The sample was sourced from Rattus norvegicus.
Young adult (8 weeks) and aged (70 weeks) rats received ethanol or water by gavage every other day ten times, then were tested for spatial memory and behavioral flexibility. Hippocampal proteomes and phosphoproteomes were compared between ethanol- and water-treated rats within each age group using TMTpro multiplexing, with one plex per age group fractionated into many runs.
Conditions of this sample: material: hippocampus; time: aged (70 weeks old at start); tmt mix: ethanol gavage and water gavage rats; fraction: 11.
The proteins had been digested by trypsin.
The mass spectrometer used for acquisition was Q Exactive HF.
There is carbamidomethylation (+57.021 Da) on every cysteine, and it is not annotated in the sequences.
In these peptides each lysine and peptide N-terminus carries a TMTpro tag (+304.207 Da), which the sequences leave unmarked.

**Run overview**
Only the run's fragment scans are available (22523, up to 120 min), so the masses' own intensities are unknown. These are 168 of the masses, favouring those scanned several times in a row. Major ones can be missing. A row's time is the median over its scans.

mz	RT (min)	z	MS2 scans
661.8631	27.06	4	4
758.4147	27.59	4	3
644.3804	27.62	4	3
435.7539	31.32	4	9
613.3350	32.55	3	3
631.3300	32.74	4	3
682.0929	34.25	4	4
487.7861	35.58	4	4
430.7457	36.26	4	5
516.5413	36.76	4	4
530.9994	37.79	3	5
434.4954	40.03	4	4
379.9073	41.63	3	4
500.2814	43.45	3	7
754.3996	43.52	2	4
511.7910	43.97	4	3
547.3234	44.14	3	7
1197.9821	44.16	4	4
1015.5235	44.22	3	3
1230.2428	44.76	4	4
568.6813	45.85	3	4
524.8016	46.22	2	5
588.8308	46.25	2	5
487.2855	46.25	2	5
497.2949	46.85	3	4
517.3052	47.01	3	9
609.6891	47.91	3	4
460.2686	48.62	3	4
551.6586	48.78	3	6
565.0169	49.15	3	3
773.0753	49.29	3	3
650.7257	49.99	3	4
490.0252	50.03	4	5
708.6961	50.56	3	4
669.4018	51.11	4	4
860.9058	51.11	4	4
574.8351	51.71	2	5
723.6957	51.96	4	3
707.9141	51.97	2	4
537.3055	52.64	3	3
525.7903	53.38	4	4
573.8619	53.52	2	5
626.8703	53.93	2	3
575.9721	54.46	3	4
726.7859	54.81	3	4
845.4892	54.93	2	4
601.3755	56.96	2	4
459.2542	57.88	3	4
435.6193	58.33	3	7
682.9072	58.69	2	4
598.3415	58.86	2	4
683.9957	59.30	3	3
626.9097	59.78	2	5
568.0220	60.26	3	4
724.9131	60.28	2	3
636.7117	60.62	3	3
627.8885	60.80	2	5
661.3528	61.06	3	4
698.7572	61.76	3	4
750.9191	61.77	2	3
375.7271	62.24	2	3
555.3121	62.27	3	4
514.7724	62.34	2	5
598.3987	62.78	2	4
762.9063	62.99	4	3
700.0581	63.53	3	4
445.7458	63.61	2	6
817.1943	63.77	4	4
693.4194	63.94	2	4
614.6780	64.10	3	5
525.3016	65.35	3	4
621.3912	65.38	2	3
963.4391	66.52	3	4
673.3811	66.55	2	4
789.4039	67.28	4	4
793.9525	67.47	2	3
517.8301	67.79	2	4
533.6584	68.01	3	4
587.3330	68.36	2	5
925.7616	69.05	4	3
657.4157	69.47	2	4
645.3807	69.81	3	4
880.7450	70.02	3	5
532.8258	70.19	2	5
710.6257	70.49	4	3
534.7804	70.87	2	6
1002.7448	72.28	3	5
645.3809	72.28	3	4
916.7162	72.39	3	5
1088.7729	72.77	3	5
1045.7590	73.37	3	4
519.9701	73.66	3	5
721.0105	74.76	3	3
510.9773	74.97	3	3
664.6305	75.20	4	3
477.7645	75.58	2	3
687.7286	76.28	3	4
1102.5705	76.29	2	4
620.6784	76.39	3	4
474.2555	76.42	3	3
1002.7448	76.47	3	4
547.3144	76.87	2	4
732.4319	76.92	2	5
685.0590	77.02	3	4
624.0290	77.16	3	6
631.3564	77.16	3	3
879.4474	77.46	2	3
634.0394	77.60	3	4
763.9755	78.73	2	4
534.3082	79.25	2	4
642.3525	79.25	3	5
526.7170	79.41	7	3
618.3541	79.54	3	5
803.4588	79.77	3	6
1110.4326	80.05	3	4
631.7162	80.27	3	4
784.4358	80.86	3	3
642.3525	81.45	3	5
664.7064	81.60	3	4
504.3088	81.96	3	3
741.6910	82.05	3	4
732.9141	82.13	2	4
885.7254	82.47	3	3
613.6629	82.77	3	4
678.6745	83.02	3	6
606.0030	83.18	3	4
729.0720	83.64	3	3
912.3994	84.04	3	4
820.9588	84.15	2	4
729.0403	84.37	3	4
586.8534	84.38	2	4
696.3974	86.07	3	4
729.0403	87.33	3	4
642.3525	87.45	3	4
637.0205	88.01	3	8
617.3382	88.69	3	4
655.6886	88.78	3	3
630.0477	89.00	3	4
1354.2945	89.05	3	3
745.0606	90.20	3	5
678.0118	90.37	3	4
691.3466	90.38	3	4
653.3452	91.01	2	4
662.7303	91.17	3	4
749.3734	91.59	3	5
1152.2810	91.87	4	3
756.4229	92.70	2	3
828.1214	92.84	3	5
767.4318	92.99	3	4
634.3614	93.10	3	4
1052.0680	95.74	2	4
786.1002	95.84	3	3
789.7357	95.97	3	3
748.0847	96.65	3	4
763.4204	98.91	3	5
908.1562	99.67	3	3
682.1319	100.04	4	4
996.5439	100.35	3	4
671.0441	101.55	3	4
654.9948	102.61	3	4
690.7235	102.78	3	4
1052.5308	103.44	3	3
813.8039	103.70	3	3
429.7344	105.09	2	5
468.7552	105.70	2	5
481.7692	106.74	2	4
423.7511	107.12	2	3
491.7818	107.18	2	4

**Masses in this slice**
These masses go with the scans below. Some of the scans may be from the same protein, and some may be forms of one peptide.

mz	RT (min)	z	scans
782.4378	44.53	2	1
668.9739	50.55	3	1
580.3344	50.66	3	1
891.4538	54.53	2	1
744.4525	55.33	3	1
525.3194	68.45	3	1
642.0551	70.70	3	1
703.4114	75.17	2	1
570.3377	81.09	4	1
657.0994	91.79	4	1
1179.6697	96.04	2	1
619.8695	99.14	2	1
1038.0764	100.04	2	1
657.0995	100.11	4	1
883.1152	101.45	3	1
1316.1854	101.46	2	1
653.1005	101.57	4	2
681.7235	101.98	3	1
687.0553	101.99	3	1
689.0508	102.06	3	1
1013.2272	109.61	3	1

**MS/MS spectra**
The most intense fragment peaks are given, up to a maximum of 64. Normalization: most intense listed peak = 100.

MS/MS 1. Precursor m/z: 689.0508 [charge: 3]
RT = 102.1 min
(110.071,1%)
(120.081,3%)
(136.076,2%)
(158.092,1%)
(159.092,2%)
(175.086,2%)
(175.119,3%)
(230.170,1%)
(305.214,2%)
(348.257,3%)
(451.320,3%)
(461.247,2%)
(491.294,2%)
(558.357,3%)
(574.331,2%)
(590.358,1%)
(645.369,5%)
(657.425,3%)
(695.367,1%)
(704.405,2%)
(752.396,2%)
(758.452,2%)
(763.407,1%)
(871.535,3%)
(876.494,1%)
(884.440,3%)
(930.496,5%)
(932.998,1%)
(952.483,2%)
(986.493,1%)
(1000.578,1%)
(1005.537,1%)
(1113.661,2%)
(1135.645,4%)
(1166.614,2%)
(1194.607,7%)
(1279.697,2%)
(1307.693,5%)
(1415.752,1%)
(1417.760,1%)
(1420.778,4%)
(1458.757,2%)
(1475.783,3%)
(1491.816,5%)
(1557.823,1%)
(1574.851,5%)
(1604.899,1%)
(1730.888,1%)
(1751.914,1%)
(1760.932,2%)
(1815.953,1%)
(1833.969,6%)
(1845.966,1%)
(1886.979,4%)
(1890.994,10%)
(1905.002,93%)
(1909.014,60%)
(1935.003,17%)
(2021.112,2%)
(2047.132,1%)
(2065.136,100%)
Fragment assignments: 175.12: y1; 461.25: y5; 574.33: y6; 645.37: y7; 758.45: y8; 871.54: y9; 1000.58: y10; 1113.66: y11; 1475.78: y15; 1574.85: y16; 491.29: b1; 590.36: b2; 704.41: b4; 952.48: b6; 1194.61: b8; 1307.69: b9; 1420.78: b10; 1491.82: b11; 1604.90: b12; 158.09: y1-NH3; 1458.76: y15-NH3; 1557.82: y16-NH3; 1166.61: a8; 1279.70: a9; 2065.14: precursor; 159.09: immonium W; 305.21: whole tag
Interpretation: WVGGPEIELIAIATGGR and a sodium ion in place of a proton (+21.982 Da), position not fixed by the fragments (0.90)
Protein: T-complex protein 1 subunit epsilon (Cct5, Q68FQ0)

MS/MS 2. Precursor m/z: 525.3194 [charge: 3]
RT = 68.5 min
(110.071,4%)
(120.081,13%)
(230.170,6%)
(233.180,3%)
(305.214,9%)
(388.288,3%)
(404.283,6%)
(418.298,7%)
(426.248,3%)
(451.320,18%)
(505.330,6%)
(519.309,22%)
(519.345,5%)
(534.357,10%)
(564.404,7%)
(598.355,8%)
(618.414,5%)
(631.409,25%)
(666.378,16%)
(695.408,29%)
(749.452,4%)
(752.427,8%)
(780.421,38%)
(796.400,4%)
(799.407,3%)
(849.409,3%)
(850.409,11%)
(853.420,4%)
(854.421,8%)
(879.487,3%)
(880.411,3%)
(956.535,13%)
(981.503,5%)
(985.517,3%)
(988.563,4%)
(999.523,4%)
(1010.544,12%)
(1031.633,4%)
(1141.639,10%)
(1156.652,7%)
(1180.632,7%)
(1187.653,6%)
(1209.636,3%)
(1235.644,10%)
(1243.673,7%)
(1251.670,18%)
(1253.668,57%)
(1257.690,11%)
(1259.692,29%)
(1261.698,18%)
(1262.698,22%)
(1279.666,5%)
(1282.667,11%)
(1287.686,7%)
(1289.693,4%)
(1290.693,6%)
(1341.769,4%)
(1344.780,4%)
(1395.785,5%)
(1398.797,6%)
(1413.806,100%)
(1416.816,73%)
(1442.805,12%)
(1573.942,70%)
Fragment assignments: 451.32: y1; 564.40: y2; 956.54: y6; 1156.65: y8; 418.30: b1; 519.35: b2; 618.41: b3; 1010.54: b7; 1573.94: precursor; 305.21: whole tag
Interpretation: LTVPSADLK, carrying a sodium ion in place of a proton (+21.982 Da) at an undetermined site (0.40)
Protein: Sodium- and chloride-dependent GABA transporter 3 (Slc6a11, P31647), if the peptide is right

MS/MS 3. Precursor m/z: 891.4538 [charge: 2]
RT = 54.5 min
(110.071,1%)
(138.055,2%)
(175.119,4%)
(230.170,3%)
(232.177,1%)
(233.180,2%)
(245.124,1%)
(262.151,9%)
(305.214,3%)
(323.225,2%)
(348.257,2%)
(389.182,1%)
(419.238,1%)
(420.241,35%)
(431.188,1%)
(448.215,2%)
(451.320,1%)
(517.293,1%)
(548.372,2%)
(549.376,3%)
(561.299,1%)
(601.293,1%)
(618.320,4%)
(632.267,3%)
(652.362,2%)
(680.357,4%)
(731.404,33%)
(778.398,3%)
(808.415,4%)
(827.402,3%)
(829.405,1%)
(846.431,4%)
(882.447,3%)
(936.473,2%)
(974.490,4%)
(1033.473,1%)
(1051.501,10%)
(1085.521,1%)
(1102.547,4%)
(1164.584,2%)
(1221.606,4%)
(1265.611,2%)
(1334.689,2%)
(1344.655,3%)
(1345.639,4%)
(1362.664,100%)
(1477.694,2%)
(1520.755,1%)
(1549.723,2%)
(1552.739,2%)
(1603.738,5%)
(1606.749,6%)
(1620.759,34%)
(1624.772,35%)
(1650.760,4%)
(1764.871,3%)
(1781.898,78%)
Fragment assignments: 175.12: y1; 262.15: y2; 448.22: y4; 561.30: y5; 618.32: y6; 731.40: y7; 846.43: y8; 974.49: y9; 1102.55: y10; 1265.61: y11; 1362.66: y12; 420.24: b1; 517.29: b2; 680.36: b3; 808.42: b4; 936.47: b5; 1051.50: b6; 1164.58: b7; 1221.61: b8; 1334.69: b9; 1520.76: b11; 245.12: y2-NH3; 431.19: y4-NH3; 601.29: y6-NH3; 829.41: y8-NH3; 1085.52: y10-NH3; 1344.66: y12-H2O; 1345.64: y12-NH3; 652.36: a3; 882.45: precursor-H2O^2; 1781.90: precursor; 389.18: int(PYQ); 632.27: int(PYQQD); 305.21: whole tag
Interpretation: DPYQQDLGIGESR (0.99)
Protein: receptor protein serine/threonine kinase (Bmpr2, F1LQC5)

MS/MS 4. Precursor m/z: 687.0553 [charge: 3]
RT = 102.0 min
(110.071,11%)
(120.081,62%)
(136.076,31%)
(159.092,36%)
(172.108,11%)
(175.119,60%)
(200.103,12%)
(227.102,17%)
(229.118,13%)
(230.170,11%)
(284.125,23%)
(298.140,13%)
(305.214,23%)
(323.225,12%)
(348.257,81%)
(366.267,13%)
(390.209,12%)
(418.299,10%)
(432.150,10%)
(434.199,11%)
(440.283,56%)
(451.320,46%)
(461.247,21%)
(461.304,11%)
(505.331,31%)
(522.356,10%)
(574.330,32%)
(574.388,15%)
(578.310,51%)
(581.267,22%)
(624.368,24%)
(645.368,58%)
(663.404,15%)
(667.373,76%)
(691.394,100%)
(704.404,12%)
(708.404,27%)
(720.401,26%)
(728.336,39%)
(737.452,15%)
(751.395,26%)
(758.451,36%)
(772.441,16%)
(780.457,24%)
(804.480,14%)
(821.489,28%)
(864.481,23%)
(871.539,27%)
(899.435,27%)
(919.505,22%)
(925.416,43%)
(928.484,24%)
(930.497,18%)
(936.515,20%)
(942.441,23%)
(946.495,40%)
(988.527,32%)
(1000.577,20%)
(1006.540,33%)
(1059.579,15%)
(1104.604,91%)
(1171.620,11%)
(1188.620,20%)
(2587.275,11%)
Against scan 1, the neutral mass is about 5.99 Da lighter. Shared peaks include that scan's y1, y5, y6, y7, y8, y9 and y10. Shifted by that mass: that scan's b6 to 946.50, b8 to 1188.62.
Fragment assignments: 175.12: y1; 390.21: y4; 461.25: y5; 574.33: y6; 645.37: y7; 758.45: y8; 871.54: y9; 1000.58: y10; 720.40: b4; 946.50: b6; 1059.58: b7; 1188.62: b8; 928.48: b6-H2O; 284.13: int(GPE); 159.09: immonium W; 305.21: whole tag
Interpretation: W[+15.9949]VGGPEIELIAIATGGR (0.60) or WVGGP[+15.9949]EIELIAIATGGR (0.10)
The doubt is over which residue is modified.
Protein: T-complex protein 1 subunit epsilon (Cct5, Q68FQ0), if the peptide is right

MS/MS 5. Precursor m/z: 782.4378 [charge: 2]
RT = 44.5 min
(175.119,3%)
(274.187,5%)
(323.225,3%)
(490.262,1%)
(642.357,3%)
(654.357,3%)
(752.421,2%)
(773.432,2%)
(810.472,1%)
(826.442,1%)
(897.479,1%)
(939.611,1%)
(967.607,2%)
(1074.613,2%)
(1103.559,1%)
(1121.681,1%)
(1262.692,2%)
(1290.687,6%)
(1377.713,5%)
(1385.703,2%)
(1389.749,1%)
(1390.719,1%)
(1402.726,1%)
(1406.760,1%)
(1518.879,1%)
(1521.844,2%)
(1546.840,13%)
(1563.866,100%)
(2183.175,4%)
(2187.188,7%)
Fragment assignments: 175.12: y1; 274.19: y2; 490.26: y4; 1103.56: y9; 1074.61: b6; 1290.69: b8; 1389.75: b9; 1262.69: a8; 773.43: precursor-H2O^2; 1563.87: precursor
Interpretation: RIEELESEVR (0.90)
Protein: Homer protein homolog 2 (Homer2, O88801)

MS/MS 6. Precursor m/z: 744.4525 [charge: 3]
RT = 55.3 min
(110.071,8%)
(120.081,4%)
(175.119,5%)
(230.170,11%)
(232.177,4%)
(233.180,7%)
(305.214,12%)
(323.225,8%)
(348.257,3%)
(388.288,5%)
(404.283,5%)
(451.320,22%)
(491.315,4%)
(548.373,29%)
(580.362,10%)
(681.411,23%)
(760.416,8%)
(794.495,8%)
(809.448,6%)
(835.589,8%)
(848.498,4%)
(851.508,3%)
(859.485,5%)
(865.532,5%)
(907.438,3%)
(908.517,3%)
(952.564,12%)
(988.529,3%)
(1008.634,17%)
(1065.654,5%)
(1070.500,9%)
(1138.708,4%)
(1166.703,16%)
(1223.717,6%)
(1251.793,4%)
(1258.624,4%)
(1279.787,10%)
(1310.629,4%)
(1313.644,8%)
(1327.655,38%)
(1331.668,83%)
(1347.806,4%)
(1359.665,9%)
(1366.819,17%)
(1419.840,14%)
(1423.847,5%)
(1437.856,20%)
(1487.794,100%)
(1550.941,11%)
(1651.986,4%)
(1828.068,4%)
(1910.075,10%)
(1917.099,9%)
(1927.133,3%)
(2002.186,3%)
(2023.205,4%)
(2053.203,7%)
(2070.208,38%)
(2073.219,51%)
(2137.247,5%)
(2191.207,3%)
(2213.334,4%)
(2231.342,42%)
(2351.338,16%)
Fragment assignments: 451.32: y1; 580.36: y2; 681.41: y3; 794.50: y4; 865.53: y5; 952.56: y6; 1223.72: y9; 1828.07: y12; 404.28: b1; 1008.63: b4; 1065.65: b5; 1166.70: b6; 1279.79: b7; 1366.82: b8; 1437.86: b9; 1550.94: b10; 1651.99: b11; 848.50: y5-NH3; 1419.84: b9-H2O; 1138.71: a6; 1251.79: a7; 2231.34: precursor; 305.21: whole tag
Interpretation: VKGDGTISAITEK (0.99)
Protein: Sodium- and chloride-dependent GABA transporter 3 (Slc6a11, P31647)

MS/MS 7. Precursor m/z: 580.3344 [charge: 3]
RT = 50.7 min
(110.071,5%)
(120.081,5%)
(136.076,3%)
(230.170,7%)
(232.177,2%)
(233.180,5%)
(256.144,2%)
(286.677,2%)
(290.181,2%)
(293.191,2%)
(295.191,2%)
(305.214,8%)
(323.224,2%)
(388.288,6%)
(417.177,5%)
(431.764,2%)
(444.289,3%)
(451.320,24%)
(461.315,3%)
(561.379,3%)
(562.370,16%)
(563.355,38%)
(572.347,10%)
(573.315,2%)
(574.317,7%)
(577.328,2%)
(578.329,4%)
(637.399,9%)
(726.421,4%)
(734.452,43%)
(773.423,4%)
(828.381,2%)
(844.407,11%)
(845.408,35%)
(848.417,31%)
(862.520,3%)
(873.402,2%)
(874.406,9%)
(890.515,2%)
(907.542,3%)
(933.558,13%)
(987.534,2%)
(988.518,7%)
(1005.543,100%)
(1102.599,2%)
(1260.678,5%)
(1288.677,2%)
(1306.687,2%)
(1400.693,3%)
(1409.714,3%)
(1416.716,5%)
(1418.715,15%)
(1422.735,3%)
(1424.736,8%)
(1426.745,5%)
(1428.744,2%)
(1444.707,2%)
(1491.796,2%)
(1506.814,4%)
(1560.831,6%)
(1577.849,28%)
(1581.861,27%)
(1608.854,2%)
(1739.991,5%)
Fragment assignments: 451.32: y1; 637.40: y2; 734.45: y3; 461.32: b1; 295.19: b2^2; 890.52: b5; 1005.54: b6; 1102.60: b7; 1288.68: b8; 1260.68: y8-H2O; 572.35: b2-NH3; 286.68: b2-NH3^2; 726.42: b4-NH3; 987.53: b6-H2O; 988.52: b6-NH3; 561.38: a2; 862.52: a5; 417.18: int(PGFD); 120.08: immonium F; 305.21: whole tag
Interpretation: RQPGFDPWK (0.99)
Protein: Cyclin-dependent kinase-like 5 (Cdkl5, A0ABK0LP10)

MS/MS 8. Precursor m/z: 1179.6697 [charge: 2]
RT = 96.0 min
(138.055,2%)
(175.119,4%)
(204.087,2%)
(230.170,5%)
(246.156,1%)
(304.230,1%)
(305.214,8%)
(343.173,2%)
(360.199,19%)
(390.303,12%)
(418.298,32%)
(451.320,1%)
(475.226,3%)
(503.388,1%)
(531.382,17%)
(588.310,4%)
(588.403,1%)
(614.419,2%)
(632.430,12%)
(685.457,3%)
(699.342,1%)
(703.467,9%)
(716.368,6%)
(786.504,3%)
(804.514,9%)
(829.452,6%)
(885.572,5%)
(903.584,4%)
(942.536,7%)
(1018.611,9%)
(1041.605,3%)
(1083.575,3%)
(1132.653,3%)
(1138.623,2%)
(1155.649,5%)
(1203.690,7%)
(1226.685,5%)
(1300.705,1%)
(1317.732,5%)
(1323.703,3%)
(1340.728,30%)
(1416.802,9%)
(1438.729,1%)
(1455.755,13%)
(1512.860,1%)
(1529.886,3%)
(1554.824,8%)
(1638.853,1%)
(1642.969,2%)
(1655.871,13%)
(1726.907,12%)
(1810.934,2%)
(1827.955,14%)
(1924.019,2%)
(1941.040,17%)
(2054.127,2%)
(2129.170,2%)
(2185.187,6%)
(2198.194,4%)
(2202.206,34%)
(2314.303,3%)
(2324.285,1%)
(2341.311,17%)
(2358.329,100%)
Fragment assignments: 175.12: y1; 246.16: y2; 360.20: y3; 475.23: y4; 588.31: y5; 716.37: y6; 829.45: y7; 942.54: y8; 1041.61: y9; 1155.65: y10; 1226.69: y11; 1340.73: y12; 1455.76: y13; 1554.82: y14; 1655.87: y15; 1726.91: y16; 1827.96: y17; 1941.04: y18; 418.30: b1; 531.38: b2; 632.43: b3; 703.47: b4; 804.51: b5; 903.58: b6; 1018.61: b7; 1132.65: b8; 1203.69: b9; 1317.73: b10; 1416.80: b11; 1529.89: b12; 1642.97: b13; 343.17: y3-NH3; 699.34: y6-NH3; 1138.62: y10-NH3; 1323.70: y12-NH3; 1438.73: y13-NH3; 1638.85: y15-NH3; 1810.93: y17-NH3; 1924.02: y18-NH3; 614.42: b3-H2O; 685.46: b4-H2O; 786.50: b5-H2O; 885.57: b6-H2O; 1300.71: b10-NH3; 1512.86: b12-NH3; 390.30: a1; 503.39: a2; 2358.33: precursor; 305.21: whole tag
Interpretation: ILTATVDNANVLLQIDNAR (0.99)
Protein: Keratin, type I cytoskeletal 14 (KRT14, P02533, Homo sapiens) (or a close relative), a common contaminant

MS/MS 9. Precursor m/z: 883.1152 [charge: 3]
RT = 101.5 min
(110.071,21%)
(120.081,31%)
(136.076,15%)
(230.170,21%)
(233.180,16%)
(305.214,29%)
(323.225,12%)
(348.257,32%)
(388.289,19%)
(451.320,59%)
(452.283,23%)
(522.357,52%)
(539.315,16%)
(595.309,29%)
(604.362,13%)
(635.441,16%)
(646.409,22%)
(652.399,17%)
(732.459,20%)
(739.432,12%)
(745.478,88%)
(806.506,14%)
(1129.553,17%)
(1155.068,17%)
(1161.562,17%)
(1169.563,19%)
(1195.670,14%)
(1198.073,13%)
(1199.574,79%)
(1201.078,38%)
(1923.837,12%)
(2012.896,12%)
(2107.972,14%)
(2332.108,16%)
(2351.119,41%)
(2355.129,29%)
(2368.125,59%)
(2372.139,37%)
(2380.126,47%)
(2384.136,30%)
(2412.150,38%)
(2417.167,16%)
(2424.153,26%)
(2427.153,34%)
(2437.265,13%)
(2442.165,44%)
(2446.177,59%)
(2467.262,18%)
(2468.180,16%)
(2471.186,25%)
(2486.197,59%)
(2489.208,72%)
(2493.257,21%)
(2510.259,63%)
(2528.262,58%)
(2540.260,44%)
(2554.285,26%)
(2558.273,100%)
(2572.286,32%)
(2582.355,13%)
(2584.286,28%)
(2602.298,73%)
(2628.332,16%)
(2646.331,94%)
Fragment assignments: 451.32: y1; 522.36: y2; 635.44: y3; 806.51: y5; 452.28: b1; 539.32: b2; 652.40: b3; 739.43: b4; 1129.55: b7; 2012.90: b15; 732.46: y4-NH3; 2107.97: b16-H2O; 120.08: immonium F; 305.21: whole tag
Interpretation: FSLSCTETLMSELGNIAK and a calcium ion in place of two protons (+37.947 Da), position not fixed by the fragments (0.40)
Protein: Guanine deaminase (Gda, Q9WTT6), if the peptide is right

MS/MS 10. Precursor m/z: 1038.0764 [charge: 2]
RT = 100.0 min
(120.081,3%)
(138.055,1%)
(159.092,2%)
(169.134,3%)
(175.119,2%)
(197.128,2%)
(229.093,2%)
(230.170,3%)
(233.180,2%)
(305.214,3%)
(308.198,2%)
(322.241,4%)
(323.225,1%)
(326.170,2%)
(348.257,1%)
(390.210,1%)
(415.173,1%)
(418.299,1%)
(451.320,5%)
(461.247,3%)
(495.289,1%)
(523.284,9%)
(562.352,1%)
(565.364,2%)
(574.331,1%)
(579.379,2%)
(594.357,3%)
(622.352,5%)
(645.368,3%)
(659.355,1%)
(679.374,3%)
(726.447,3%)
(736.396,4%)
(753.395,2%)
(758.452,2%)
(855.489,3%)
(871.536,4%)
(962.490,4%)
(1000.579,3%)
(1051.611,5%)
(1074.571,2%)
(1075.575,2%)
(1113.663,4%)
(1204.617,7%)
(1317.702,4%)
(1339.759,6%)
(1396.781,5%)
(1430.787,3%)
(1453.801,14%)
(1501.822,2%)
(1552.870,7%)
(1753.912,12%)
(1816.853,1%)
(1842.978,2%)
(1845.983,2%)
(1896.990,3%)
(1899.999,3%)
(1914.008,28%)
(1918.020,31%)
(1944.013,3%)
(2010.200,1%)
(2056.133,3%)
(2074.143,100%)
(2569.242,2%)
Compared with scan 1, the neutral mass is about 10.01 Da heavier. The peaks in common include that scan's y1, y5, y6, y7, y8, y9, y10 and y11. Moved by the same mass: scan 1's b6 to 962.49, b8 to 1204.62, b9 to 1317.70, b10 to 1430.79, b11 to 1501.82.
Fragment assignments: 175.12: y1; 390.21: y4; 461.25: y5; 574.33: y6; 645.37: y7; 758.45: y8; 871.54: y9; 1000.58: y10; 1113.66: y11; 1339.76: y13; 1396.78: y14; 1453.80: y15; 1552.87: y16; 523.28: b1; 622.35: b2; 679.37: b3; 736.40: b4; 962.49: b6; 1075.58: b7; 1204.62: b8; 1317.70: b9; 1430.79: b10; 1501.82: b11; 495.29: a1; 594.36: a2; 159.09: immonium W; 305.21: whole tag
Interpretation: W[+31.9898]VGGPEIELIAIATGGR (0.90)
Protein: T-complex protein 1 subunit epsilon (Cct5, Q68FQ0)

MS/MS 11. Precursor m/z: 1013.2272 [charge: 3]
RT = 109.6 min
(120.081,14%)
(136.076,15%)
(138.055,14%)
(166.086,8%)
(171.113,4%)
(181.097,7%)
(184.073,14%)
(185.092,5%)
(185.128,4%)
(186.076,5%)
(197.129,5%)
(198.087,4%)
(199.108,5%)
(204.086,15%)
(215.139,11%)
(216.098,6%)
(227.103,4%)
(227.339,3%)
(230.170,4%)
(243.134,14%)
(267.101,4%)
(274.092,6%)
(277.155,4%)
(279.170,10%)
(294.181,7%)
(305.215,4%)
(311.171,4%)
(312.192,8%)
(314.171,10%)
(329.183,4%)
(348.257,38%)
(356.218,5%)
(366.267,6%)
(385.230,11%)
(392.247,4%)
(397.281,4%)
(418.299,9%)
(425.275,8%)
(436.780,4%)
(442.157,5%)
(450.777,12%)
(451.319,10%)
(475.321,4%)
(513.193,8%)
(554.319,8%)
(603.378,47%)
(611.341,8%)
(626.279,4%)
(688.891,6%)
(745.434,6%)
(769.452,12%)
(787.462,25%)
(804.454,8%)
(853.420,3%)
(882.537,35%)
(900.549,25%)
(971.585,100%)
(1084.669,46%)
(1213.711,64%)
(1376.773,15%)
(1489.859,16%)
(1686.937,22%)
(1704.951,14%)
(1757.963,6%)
Fragment assignments: 166.09: y1; 279.17: y2; 418.30: b1; 475.32: b2; 603.38: b3; 787.46: b5; 900.55: b6; 971.59: b7; 1084.67: b8; 1213.71: b9; 1376.77: b10; 1489.86: b11; 1704.95: b13; 769.45: b5-H2O; 882.54: b6-H2O; 1686.94: b13-H2O; 1757.96: b14-H2O; 171.11: int(TP-CO); 181.10: int(TP-H2O); 185.09: int(PS); 185.13: int(IA); 197.13: int(TL-H2O); 198.09: int(NT-H2O); 199.11: int(TP); 215.14: int(TL); 216.10: int(NT); 243.13: int(LE); 277.16: int(YI); 294.18: int(PTL-H2O); 311.17: int(INT-H2O); 312.19: int(PTL); 314.17: int(ALE); 329.18: int(INT); 356.22: int(LIE); 425.28: int(PTLI); 554.32: int(PTLIE); 611.34: int(PSIALE); 120.08: immonium F; 136.08: immonium Y; 305.22: whole tag
Interpretation: IGQPSIALEYINTAIESTPTLIELF (0.99)
Protein: N(alpha)-acetyltransferase 15, NatA auxiliary subunit (Naa15, D3ZD89)

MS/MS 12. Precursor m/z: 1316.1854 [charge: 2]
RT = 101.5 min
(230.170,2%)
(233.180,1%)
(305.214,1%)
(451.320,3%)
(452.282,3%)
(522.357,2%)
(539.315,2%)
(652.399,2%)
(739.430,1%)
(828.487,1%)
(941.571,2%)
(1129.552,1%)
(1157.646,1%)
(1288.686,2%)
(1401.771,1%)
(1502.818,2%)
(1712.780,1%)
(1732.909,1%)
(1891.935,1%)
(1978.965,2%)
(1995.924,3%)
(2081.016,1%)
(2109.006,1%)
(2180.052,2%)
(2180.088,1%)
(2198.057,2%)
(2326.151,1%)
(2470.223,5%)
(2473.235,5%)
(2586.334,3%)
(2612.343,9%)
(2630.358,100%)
Fragment assignments: 451.32: y1; 522.36: y2; 1157.65: y8; 1288.69: y9; 1401.77: y10; 1502.82: y11; 1732.91: y13; 2180.09: y17; 452.28: b1; 539.32: b2; 652.40: b3; 739.43: b4; 1129.55: b7; 1712.78: b12; 305.21: whole tag
Interpretation: FSLSCTETLMSELGNIAK plus a sodium ion in place of a proton (+21.982 Da), site not determined (0.40)
Protein: Guanine deaminase (Gda, Q9WTT6), if the peptide is right

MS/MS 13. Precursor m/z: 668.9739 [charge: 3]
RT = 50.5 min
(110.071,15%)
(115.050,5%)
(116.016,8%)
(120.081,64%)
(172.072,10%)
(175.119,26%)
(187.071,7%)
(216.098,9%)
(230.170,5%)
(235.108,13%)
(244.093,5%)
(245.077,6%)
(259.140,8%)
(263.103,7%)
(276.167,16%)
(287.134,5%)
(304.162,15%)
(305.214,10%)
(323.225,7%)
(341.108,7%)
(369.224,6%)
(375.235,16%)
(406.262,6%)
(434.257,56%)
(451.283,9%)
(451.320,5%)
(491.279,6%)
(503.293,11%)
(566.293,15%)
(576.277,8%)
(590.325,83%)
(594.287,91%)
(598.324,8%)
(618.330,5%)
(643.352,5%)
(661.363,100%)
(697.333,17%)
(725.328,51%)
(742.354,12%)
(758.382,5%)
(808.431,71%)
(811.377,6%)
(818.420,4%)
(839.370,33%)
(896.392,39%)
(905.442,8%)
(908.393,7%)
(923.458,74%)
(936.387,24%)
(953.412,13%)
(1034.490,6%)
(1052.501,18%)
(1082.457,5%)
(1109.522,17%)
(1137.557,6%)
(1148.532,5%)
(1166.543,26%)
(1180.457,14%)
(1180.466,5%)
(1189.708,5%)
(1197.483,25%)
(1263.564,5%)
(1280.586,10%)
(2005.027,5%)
Fragment assignments: 175.12: y1; 276.17: y2; 375.24: y3; 503.29: y4; 590.33: y5; 661.36: y6; 808.43: y7; 923.46: y8; 1052.50: y9; 1109.52: y10; 1166.54: y11; 1280.59: y12; 434.26: b1; 594.29: b2; 725.33: b3; 839.37: b4; 896.39: b5; 953.41: b6; 1082.46: b7; 1197.48: b8; 259.14: y2-NH3; 643.35: y6-H2O; 905.44: y8-H2O; 1034.49: y9-H2O; 1148.53: y11-H2O; 1263.56: y12-NH3; 576.28: b2-H2O; 936.39: b6-NH3; 1180.46: b8-NH3; 406.26: a1; 566.29: a2; 697.33: a3; 811.38: a4; 115.05: int(GG); 172.07: int(NG); 187.07: int(GE); 216.10: int(SQ); 235.11: int(DF-CO); 244.09: int(GGE); 245.08: int(ED); 263.10: int(DF); 287.13: int(ASQ); 120.08: immonium F; 305.21: whole tag
Interpretation: ECMNGGEDFASQVTR (0.99)
Protein: RCG46046 (Astn1, A6ID38)

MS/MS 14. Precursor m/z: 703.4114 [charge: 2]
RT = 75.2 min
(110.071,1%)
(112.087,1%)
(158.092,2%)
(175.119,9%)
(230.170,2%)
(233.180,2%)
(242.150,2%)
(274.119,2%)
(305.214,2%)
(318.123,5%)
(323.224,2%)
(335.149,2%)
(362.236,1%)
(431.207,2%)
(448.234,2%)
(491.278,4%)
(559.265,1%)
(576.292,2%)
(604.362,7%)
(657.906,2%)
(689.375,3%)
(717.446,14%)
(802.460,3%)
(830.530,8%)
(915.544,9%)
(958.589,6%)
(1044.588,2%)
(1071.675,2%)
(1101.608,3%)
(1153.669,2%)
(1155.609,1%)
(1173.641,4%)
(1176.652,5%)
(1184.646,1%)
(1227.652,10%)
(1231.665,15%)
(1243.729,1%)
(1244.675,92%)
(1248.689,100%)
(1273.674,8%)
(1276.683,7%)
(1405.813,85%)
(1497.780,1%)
Fragment assignments: 175.12: y1; 335.15: y2; 448.23: y3; 576.29: y4; 689.38: y5; 802.46: y6; 915.54: y7; 1044.59: y8; 362.24: b1; 491.28: b2; 604.36: b3; 717.45: b4; 830.53: b5; 958.59: b6; 1071.68: b7; 158.09: y1-NH3; 318.12: y2-NH3; 431.21: y3-NH3; 559.27: y4-NH3; 1405.81: precursor; 112.09: immonium R-NH3; 305.21: whole tag
Interpretation: GELLLQLCR (0.99)
Protein: N(alpha)-acetyltransferase 15, NatA auxiliary subunit (Naa15, D3ZD89)

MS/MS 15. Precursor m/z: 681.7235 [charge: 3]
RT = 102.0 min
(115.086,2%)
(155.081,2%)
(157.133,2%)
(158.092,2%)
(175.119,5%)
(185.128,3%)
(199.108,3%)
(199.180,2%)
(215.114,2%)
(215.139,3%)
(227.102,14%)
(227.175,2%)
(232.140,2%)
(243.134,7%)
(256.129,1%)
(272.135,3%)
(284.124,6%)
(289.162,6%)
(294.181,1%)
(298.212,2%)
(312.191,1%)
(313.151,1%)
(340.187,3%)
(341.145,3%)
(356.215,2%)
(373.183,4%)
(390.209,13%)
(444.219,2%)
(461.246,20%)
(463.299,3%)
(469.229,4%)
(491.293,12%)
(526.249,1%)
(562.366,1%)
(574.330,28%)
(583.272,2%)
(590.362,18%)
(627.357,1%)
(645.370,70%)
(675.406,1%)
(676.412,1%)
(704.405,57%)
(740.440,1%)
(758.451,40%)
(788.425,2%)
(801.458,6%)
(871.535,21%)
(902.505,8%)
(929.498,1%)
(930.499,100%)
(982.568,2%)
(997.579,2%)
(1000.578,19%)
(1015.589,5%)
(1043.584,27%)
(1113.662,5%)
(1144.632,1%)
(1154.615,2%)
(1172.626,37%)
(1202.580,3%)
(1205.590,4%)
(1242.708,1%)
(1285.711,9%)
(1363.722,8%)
Relative to scan 1, the neutral mass is about 21.98 Da lighter. Recurring here: that scan's y1, y5, y6, y7, y8, y9, y10 and y11. Moved by the same mass: scan 1's b6 to 930.50, b8 to 1172.63, b9 to 1285.71.
Fragment assignments: 175.12: y1; 232.14: y2; 289.16: y3; 390.21: y4; 461.25: y5; 574.33: y6; 645.37: y7; 758.45: y8; 871.54: y9; 1000.58: y10; 1113.66: y11; 1242.71: y12; 491.29: b1; 590.36: b2; 704.41: b4; 801.46: b5; 930.50: b6; 1043.58: b7; 1172.63: b8; 1285.71: b9; 158.09: y1-NH3; 215.11: y2-NH3; 272.14: y3-NH3; 373.18: y4-NH3; 444.22: y5-NH3; 627.36: y7-H2O; 740.44: y8-H2O; 982.57: y10-H2O; 1154.62: b8-H2O; 463.30: a1; 562.37: a2; 676.41: a4; 902.51: a6; 1015.59: a7; 1144.63: a8; 155.08: int(GP); 157.13: int(IA-CO); 185.13: int(IA); 199.11: int(PE-CO); 199.18: int(LI-CO); 215.14: int(EI-CO); 227.10: int(PE); 227.18: int(LI); 243.13: int(EI); 284.12: int(GPE); 298.21: int(LIA); 340.19: int(PEI); 341.15: int(GGPE); 356.22: int(IEL); 469.23: int(PEIE)
Interpretation: WVGGPEIELIAIATGGR (0.99)
Protein: T-complex protein 1 subunit epsilon (Cct5, Q68FQ0)

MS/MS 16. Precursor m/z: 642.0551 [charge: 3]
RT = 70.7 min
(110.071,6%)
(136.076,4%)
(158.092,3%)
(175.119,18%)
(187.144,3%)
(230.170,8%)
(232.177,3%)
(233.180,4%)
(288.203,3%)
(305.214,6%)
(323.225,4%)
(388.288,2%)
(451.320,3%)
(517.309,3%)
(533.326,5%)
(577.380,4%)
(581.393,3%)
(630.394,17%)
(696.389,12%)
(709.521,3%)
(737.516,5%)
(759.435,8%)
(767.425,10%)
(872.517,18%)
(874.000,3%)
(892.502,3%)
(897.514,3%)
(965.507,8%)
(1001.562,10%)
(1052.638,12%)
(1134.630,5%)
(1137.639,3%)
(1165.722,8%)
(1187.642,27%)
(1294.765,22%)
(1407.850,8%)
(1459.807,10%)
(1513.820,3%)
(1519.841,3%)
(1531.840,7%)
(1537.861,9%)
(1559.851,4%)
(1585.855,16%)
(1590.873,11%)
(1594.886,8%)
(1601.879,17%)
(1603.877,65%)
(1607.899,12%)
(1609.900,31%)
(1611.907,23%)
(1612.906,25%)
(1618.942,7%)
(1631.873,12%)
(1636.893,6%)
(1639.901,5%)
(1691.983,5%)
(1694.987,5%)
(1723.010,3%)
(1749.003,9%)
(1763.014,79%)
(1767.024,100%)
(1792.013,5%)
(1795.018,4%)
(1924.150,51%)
Fragment assignments: 175.12: y1; 288.20: y2; 517.31: y4; 630.39: y5; 759.44: y6; 872.52: y7; 1001.56: y8; 1187.64: y9; 737.52: b1; 1052.64: b3; 1165.72: b4; 1294.77: b5; 1407.85: b6; 158.09: y1-NH3; 1618.94: b8-H2O; 709.52: a1; 1924.15: precursor; 305.21: whole tag
Interpretation: KWEIELQTLR (0.99)
Protein: Homer protein homolog 2 (Homer2, O88801)

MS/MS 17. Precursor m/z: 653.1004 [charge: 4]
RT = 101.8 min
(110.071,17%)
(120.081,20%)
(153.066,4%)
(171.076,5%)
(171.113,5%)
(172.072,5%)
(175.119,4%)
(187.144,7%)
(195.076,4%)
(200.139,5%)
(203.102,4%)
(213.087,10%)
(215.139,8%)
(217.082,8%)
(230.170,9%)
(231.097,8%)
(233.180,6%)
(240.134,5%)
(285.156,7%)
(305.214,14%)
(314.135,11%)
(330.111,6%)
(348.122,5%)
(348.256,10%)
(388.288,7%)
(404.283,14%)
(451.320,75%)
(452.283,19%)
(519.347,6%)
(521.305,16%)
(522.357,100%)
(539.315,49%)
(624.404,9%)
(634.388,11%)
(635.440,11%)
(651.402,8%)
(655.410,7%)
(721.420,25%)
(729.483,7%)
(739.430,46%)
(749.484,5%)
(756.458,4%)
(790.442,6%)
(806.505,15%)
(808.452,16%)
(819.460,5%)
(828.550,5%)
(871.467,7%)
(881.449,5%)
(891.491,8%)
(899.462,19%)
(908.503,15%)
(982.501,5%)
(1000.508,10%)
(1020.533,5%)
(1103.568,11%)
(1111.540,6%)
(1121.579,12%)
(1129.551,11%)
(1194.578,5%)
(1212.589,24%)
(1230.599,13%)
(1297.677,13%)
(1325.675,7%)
Fragment assignments: 451.32: y1; 522.36: y2; 635.44: y3; 749.48: y4; 806.51: y5; 452.28: b1; 539.32: b2; 739.43: b4; 899.46: b5; 1000.51: b6; 1129.55: b7; 1230.60: b8; 521.31: b2-H2O; 634.39: b3-H2O; 721.42: b4-H2O; 881.45: b5-H2O; 982.50: b6-H2O; 1111.54: b7-H2O; 1212.59: b8-H2O; 1325.68: b9-H2O; 624.40: a3; 871.47: a5; 171.11: int(LG); 172.07: int(GN); 187.14: int(TL-CO); 203.10: int(TE-CO); 213.09: int(TE-H2O); 215.14: int(TL); 217.08: int(SE); 231.10: int(TE); 285.16: int(LGN); 330.11: int(MSE-H2O); 348.12: int(MSE); 120.08: immonium F; 305.21: whole tag
Interpretation: FSLSCTETLMSELGNIAK (0.99)
Protein: Guanine deaminase (Gda, Q9WTT6)

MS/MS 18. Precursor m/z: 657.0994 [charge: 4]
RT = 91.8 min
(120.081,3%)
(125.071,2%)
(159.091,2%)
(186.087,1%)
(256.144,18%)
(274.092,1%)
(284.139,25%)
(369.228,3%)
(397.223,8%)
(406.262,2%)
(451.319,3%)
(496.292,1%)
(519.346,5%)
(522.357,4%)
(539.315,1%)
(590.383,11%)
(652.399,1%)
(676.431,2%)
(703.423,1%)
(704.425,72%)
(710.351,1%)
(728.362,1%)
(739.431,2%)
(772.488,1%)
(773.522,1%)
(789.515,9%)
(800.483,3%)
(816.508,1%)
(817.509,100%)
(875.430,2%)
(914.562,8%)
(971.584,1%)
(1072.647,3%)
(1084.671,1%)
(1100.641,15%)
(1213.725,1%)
Against scan 17, this peptide measures about 16.00 Da heavier. Shared peaks include scan 17's b2, b4, y1 and y2.
Fragment assignments: 451.32: y1; 522.36: y2; 539.32: b2; 652.40: b3; 739.43: b4; 120.08: immonium F
Interpretation: FSLSCTETLM[+15.9949]SELGNIAK (0.90)
Protein: Guanine deaminase (Gda, Q9WTT6)

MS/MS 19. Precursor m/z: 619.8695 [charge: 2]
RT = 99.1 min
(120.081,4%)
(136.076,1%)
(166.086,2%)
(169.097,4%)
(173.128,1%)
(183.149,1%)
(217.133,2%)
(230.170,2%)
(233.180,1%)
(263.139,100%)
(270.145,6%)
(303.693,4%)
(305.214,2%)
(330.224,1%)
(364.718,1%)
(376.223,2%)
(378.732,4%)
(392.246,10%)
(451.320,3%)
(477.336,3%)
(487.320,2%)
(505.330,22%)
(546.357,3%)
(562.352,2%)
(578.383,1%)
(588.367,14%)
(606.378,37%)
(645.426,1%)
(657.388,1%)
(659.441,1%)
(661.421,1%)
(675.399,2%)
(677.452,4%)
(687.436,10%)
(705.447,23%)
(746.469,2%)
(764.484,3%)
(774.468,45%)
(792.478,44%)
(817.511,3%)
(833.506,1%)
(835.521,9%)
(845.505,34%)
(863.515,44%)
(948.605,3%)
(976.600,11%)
Fragment assignments: 166.09: y1; 263.14: y2; 376.22: y3; 392.25: b1; 505.33: b2; 606.38: b3; 705.45: b4; 792.48: b5; 863.52: b6; 976.60: b7; 487.32: b2-H2O; 588.37: b3-H2O; 687.44: b4-H2O; 774.47: b5-H2O; 845.51: b6-H2O; 477.34: a2; 578.38: a3; 677.45: a4; 764.48: a5; 835.52: a6; 948.61: a7; 120.08: immonium F; 305.21: whole tag
Interpretation: SITVSALPF (0.99)
Protein: RCG46046 (Astn1, A6ID38)

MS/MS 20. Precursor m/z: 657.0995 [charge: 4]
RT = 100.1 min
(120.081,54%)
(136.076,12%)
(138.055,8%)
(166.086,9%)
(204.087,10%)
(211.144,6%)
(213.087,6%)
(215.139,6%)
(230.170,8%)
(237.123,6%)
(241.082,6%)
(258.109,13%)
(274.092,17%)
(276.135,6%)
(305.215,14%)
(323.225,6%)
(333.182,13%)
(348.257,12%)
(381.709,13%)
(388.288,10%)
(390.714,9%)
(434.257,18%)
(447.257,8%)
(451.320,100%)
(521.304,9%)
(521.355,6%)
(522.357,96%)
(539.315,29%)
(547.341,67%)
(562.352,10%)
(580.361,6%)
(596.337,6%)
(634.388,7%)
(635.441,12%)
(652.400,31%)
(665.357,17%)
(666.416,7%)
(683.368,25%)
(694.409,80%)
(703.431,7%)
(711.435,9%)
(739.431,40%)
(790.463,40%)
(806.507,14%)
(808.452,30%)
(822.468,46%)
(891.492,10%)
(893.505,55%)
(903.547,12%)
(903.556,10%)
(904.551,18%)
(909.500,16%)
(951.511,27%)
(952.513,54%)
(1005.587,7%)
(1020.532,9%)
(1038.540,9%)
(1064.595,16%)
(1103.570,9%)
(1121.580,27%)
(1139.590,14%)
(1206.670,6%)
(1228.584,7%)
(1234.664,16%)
The same precursor as scan 18, but 8 min later. Shared peaks include scan 18's b2, b3, b4, y1 and y2.
Fragment assignments: 451.32: y1; 522.36: y2; 635.44: y3; 806.51: y5; 539.32: b2; 652.40: b3; 739.43: b4; 521.30: b2-H2O; 634.39: b3-H2O; 711.44: a4; 120.08: immonium F; 305.22: whole tag
Interpretation: FSLSCTETLM[+15.9949]SELGNIAK (0.90)
Protein: Guanine deaminase (Gda, Q9WTT6)

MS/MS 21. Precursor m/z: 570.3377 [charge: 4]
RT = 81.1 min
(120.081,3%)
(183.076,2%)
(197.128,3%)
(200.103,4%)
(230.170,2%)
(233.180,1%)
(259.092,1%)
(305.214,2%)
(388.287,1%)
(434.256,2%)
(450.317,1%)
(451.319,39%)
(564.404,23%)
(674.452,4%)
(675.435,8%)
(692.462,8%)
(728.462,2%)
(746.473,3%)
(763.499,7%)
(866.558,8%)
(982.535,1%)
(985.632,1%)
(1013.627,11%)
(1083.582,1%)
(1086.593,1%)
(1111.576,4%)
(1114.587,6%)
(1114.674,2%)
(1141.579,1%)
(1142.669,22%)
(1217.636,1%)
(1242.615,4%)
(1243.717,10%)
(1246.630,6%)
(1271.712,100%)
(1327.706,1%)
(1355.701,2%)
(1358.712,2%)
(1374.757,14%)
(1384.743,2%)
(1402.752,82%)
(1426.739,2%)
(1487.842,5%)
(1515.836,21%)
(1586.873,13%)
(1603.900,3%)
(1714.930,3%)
Fragment assignments: 451.32: y1; 564.40: y2; 692.46: y3; 763.50: y4; 434.26: b1; 866.56: b2; 1013.63: b3; 1142.67: b4; 1271.71: b5; 1402.75: b6; 1515.84: b7; 1586.87: b8; 1714.93: b9; 674.45: y3-H2O; 675.44: y3-NH3; 746.47: y4-NH3; 1384.74: b6-H2O; 985.63: a3; 1114.67: a4; 1243.72: a5; 1374.76: a6; 1487.84: a7; 200.10: int(AQ); 259.09: int(EE); 120.08: immonium F; 305.21: whole tag
Interpretation: EKFEEMIAQIK (0.99)
Protein: T-complex protein 1 subunit epsilon (Cct5, Q68FQ0)

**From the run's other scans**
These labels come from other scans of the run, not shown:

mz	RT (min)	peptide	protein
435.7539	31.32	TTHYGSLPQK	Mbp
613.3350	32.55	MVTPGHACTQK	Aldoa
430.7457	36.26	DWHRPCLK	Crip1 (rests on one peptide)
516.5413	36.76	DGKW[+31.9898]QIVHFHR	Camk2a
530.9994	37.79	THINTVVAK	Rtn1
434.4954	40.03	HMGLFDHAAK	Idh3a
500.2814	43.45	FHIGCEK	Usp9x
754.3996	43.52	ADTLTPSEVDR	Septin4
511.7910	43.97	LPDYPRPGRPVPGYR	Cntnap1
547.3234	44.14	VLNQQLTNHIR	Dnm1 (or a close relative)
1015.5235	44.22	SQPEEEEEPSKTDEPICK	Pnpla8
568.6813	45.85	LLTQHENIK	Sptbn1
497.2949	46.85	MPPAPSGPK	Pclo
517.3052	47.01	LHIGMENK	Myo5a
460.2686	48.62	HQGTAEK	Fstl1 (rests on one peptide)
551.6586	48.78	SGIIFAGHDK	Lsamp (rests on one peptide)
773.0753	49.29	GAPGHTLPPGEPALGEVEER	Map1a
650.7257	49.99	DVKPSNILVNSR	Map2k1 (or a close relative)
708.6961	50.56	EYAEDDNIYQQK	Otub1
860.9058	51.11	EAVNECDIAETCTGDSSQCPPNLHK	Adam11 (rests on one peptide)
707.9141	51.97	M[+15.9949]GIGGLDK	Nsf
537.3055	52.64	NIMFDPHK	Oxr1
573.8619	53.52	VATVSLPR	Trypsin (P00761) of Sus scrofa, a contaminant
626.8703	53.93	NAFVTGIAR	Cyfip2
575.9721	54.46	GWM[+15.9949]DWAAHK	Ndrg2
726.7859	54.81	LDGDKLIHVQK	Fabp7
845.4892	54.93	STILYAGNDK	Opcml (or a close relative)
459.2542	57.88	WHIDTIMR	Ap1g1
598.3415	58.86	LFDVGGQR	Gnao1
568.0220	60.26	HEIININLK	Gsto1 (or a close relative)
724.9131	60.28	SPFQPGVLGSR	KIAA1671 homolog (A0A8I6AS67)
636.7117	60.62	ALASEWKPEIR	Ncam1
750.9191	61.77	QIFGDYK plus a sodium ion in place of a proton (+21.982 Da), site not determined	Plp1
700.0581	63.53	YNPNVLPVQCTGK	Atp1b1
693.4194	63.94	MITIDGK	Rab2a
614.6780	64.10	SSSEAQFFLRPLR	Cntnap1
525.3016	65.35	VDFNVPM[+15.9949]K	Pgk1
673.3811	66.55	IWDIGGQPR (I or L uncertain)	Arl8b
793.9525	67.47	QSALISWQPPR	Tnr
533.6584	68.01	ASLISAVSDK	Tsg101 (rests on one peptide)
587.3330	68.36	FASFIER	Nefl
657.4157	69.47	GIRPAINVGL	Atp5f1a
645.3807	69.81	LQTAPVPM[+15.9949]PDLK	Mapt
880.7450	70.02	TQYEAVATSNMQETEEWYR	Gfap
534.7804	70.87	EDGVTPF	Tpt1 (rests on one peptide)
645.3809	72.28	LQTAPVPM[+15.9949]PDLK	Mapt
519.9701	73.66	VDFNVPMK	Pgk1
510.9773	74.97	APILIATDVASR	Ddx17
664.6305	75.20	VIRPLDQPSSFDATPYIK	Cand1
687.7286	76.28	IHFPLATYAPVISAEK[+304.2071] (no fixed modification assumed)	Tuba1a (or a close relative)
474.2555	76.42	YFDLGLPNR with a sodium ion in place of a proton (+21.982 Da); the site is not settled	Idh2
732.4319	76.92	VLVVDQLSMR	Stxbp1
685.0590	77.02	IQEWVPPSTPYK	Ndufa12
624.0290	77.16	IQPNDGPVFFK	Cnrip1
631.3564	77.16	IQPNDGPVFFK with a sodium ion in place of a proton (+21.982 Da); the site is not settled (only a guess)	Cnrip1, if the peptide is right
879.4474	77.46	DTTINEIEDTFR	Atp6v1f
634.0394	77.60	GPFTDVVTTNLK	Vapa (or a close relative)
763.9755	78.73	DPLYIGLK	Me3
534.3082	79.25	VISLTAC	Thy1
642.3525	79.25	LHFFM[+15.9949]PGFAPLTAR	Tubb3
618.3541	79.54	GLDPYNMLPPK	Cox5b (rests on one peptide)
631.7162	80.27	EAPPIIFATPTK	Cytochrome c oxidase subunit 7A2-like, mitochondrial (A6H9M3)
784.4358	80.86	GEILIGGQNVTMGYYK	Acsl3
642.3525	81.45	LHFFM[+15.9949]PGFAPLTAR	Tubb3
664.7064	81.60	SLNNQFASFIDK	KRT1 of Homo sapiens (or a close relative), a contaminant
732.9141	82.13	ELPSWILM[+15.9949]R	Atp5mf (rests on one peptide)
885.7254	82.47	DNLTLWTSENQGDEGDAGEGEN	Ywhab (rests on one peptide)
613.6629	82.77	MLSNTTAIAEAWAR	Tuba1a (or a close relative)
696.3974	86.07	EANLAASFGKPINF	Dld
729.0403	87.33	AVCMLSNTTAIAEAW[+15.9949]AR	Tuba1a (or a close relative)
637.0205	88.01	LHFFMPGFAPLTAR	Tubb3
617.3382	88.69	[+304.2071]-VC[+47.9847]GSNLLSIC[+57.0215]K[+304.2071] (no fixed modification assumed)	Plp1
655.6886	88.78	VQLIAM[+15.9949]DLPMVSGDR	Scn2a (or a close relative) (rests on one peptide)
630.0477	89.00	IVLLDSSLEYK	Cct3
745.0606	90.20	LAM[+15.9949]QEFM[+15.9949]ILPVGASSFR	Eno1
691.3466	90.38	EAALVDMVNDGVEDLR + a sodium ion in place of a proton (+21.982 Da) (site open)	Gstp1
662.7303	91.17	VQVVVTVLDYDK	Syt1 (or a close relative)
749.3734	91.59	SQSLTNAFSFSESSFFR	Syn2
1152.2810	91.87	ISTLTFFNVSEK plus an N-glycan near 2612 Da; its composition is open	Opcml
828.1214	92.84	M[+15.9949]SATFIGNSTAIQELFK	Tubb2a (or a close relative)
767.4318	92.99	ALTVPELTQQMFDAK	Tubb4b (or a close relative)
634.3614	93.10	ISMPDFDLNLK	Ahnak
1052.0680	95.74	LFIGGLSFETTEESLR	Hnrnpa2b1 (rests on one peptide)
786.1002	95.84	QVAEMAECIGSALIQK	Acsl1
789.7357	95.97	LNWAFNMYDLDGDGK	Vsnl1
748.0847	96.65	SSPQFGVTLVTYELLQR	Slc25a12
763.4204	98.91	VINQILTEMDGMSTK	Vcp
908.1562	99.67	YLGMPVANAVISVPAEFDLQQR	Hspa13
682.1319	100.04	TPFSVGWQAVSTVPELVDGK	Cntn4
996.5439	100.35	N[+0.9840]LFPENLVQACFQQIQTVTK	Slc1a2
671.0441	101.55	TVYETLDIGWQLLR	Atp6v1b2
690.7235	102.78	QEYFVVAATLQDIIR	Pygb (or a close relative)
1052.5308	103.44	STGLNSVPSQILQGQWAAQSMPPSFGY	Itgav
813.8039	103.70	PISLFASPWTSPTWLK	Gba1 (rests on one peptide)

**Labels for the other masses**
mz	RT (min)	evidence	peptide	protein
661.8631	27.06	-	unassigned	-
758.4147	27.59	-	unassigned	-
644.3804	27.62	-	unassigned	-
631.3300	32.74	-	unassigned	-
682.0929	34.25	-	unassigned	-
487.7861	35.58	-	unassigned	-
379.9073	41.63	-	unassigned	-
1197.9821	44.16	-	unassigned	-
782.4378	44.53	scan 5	RIEELESEVR	Homer2
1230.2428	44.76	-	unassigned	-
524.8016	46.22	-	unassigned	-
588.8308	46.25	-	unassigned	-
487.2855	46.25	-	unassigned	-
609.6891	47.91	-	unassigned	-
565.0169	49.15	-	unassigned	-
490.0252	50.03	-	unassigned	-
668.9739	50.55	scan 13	ECMNGGEDFASQVTR	Astn1
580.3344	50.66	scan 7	RQPGFDPWK	Cdkl5
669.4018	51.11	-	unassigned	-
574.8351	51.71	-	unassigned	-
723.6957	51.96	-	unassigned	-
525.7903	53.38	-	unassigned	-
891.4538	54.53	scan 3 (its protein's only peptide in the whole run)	DPYQQDLGIGESR	Bmpr2 (rests on one peptide)
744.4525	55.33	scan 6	VKGDGTISAITEK	Slc6a11
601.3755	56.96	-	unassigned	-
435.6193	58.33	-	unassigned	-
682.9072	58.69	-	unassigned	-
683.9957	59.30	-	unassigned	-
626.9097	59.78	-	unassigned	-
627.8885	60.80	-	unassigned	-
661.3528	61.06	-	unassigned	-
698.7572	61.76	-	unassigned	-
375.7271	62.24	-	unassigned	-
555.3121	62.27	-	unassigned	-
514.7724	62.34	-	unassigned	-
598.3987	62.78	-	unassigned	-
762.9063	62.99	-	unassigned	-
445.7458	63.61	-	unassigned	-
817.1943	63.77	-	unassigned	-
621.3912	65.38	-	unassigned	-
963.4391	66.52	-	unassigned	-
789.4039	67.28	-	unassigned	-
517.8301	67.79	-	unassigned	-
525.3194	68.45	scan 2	LTVPSADLK plus a sodium ion in place of a proton (+21.982 Da), site not determined (only a guess)	Slc6a11, if the peptide is right
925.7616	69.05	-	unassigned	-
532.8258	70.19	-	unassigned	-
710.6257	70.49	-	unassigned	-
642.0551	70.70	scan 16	KWEIELQTLR	Homer2
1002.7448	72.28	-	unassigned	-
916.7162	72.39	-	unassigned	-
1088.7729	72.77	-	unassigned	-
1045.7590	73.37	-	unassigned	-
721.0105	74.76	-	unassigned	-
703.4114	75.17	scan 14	GELLLQLCR	Naa15
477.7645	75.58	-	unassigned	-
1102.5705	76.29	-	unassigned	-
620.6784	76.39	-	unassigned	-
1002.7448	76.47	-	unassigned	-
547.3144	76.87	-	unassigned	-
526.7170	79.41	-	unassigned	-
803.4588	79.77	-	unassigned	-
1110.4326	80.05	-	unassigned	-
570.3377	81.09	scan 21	EKFEEMIAQIK	Cct5
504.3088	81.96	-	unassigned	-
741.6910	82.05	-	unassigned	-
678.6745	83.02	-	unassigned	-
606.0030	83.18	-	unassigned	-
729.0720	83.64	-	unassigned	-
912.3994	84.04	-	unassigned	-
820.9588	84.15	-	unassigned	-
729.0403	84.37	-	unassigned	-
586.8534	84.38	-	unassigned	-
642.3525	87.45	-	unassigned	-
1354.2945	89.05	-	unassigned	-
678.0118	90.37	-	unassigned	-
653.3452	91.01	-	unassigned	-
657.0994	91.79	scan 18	FSLSCTETLM[+15.9949]SELGNIAK	Gda
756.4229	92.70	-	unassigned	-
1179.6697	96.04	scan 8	ILTATVDNANVLLQIDNAR	KRT14 of Homo sapiens (or a close relative), a contaminant
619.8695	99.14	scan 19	SITVSALPF	Astn1
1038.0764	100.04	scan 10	W[+31.9898]VGGPEIELIAIATGGR	Cct5
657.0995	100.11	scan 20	FSLSCTETLM[+15.9949]SELGNIAK	Gda
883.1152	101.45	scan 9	FSLSCTETLMSELGNIAK with a calcium ion in place of two protons (+37.947 Da) (unlocalised) (only a guess)	Gda, if the peptide is right
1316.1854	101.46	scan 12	FSLSCTETLMSELGNIAK + a sodium ion in place of a proton (+21.982 Da) (site open) (only a guess)	Gda, if the peptide is right
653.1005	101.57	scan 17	FSLSCTETLMSELGNIAK	Gda
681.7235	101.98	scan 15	WVGGPEIELIAIATGGR	Cct5
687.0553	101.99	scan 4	W[+15.9949]VGGPEIELIAIATGGR (uncertain)	Cct5, if the peptide is right
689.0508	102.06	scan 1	WVGGPEIELIAIATGGR plus a sodium ion in place of a proton (+21.982 Da), site not determined	Cct5
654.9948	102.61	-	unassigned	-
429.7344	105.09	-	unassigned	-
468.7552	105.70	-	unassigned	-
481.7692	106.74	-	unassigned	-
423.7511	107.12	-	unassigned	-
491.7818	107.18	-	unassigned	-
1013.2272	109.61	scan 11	IGQPSIALEYINTAIESTPTLIELF	Naa15

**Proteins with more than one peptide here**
- Scans 1, 10, 15 and 21: 2 peptides of T-complex protein 1 subunit epsilon (Cct5, Q68FQ0). These scans cover residues 283-293 and 324-340 of its 541 residues. Scan 4 may belong here too.
- Scans 5 and 16: 2 peptides of Homer protein homolog 2 (Homer2, O88801). These scans cover residues 182-191 and 252-261 of its 354 residues.
- Scans 11 and 14: 2 peptides of N(alpha)-acetyltransferase 15, NatA auxiliary subunit (Naa15, D3ZD89). These scans cover residues 231-239 and 387-411 of its 865 residues.
- Scans 13 and 19: 2 peptides of RCG46046 (Astn1, A6ID38). These scans cover residues 39-47 and 256-270 of its 1302 residues.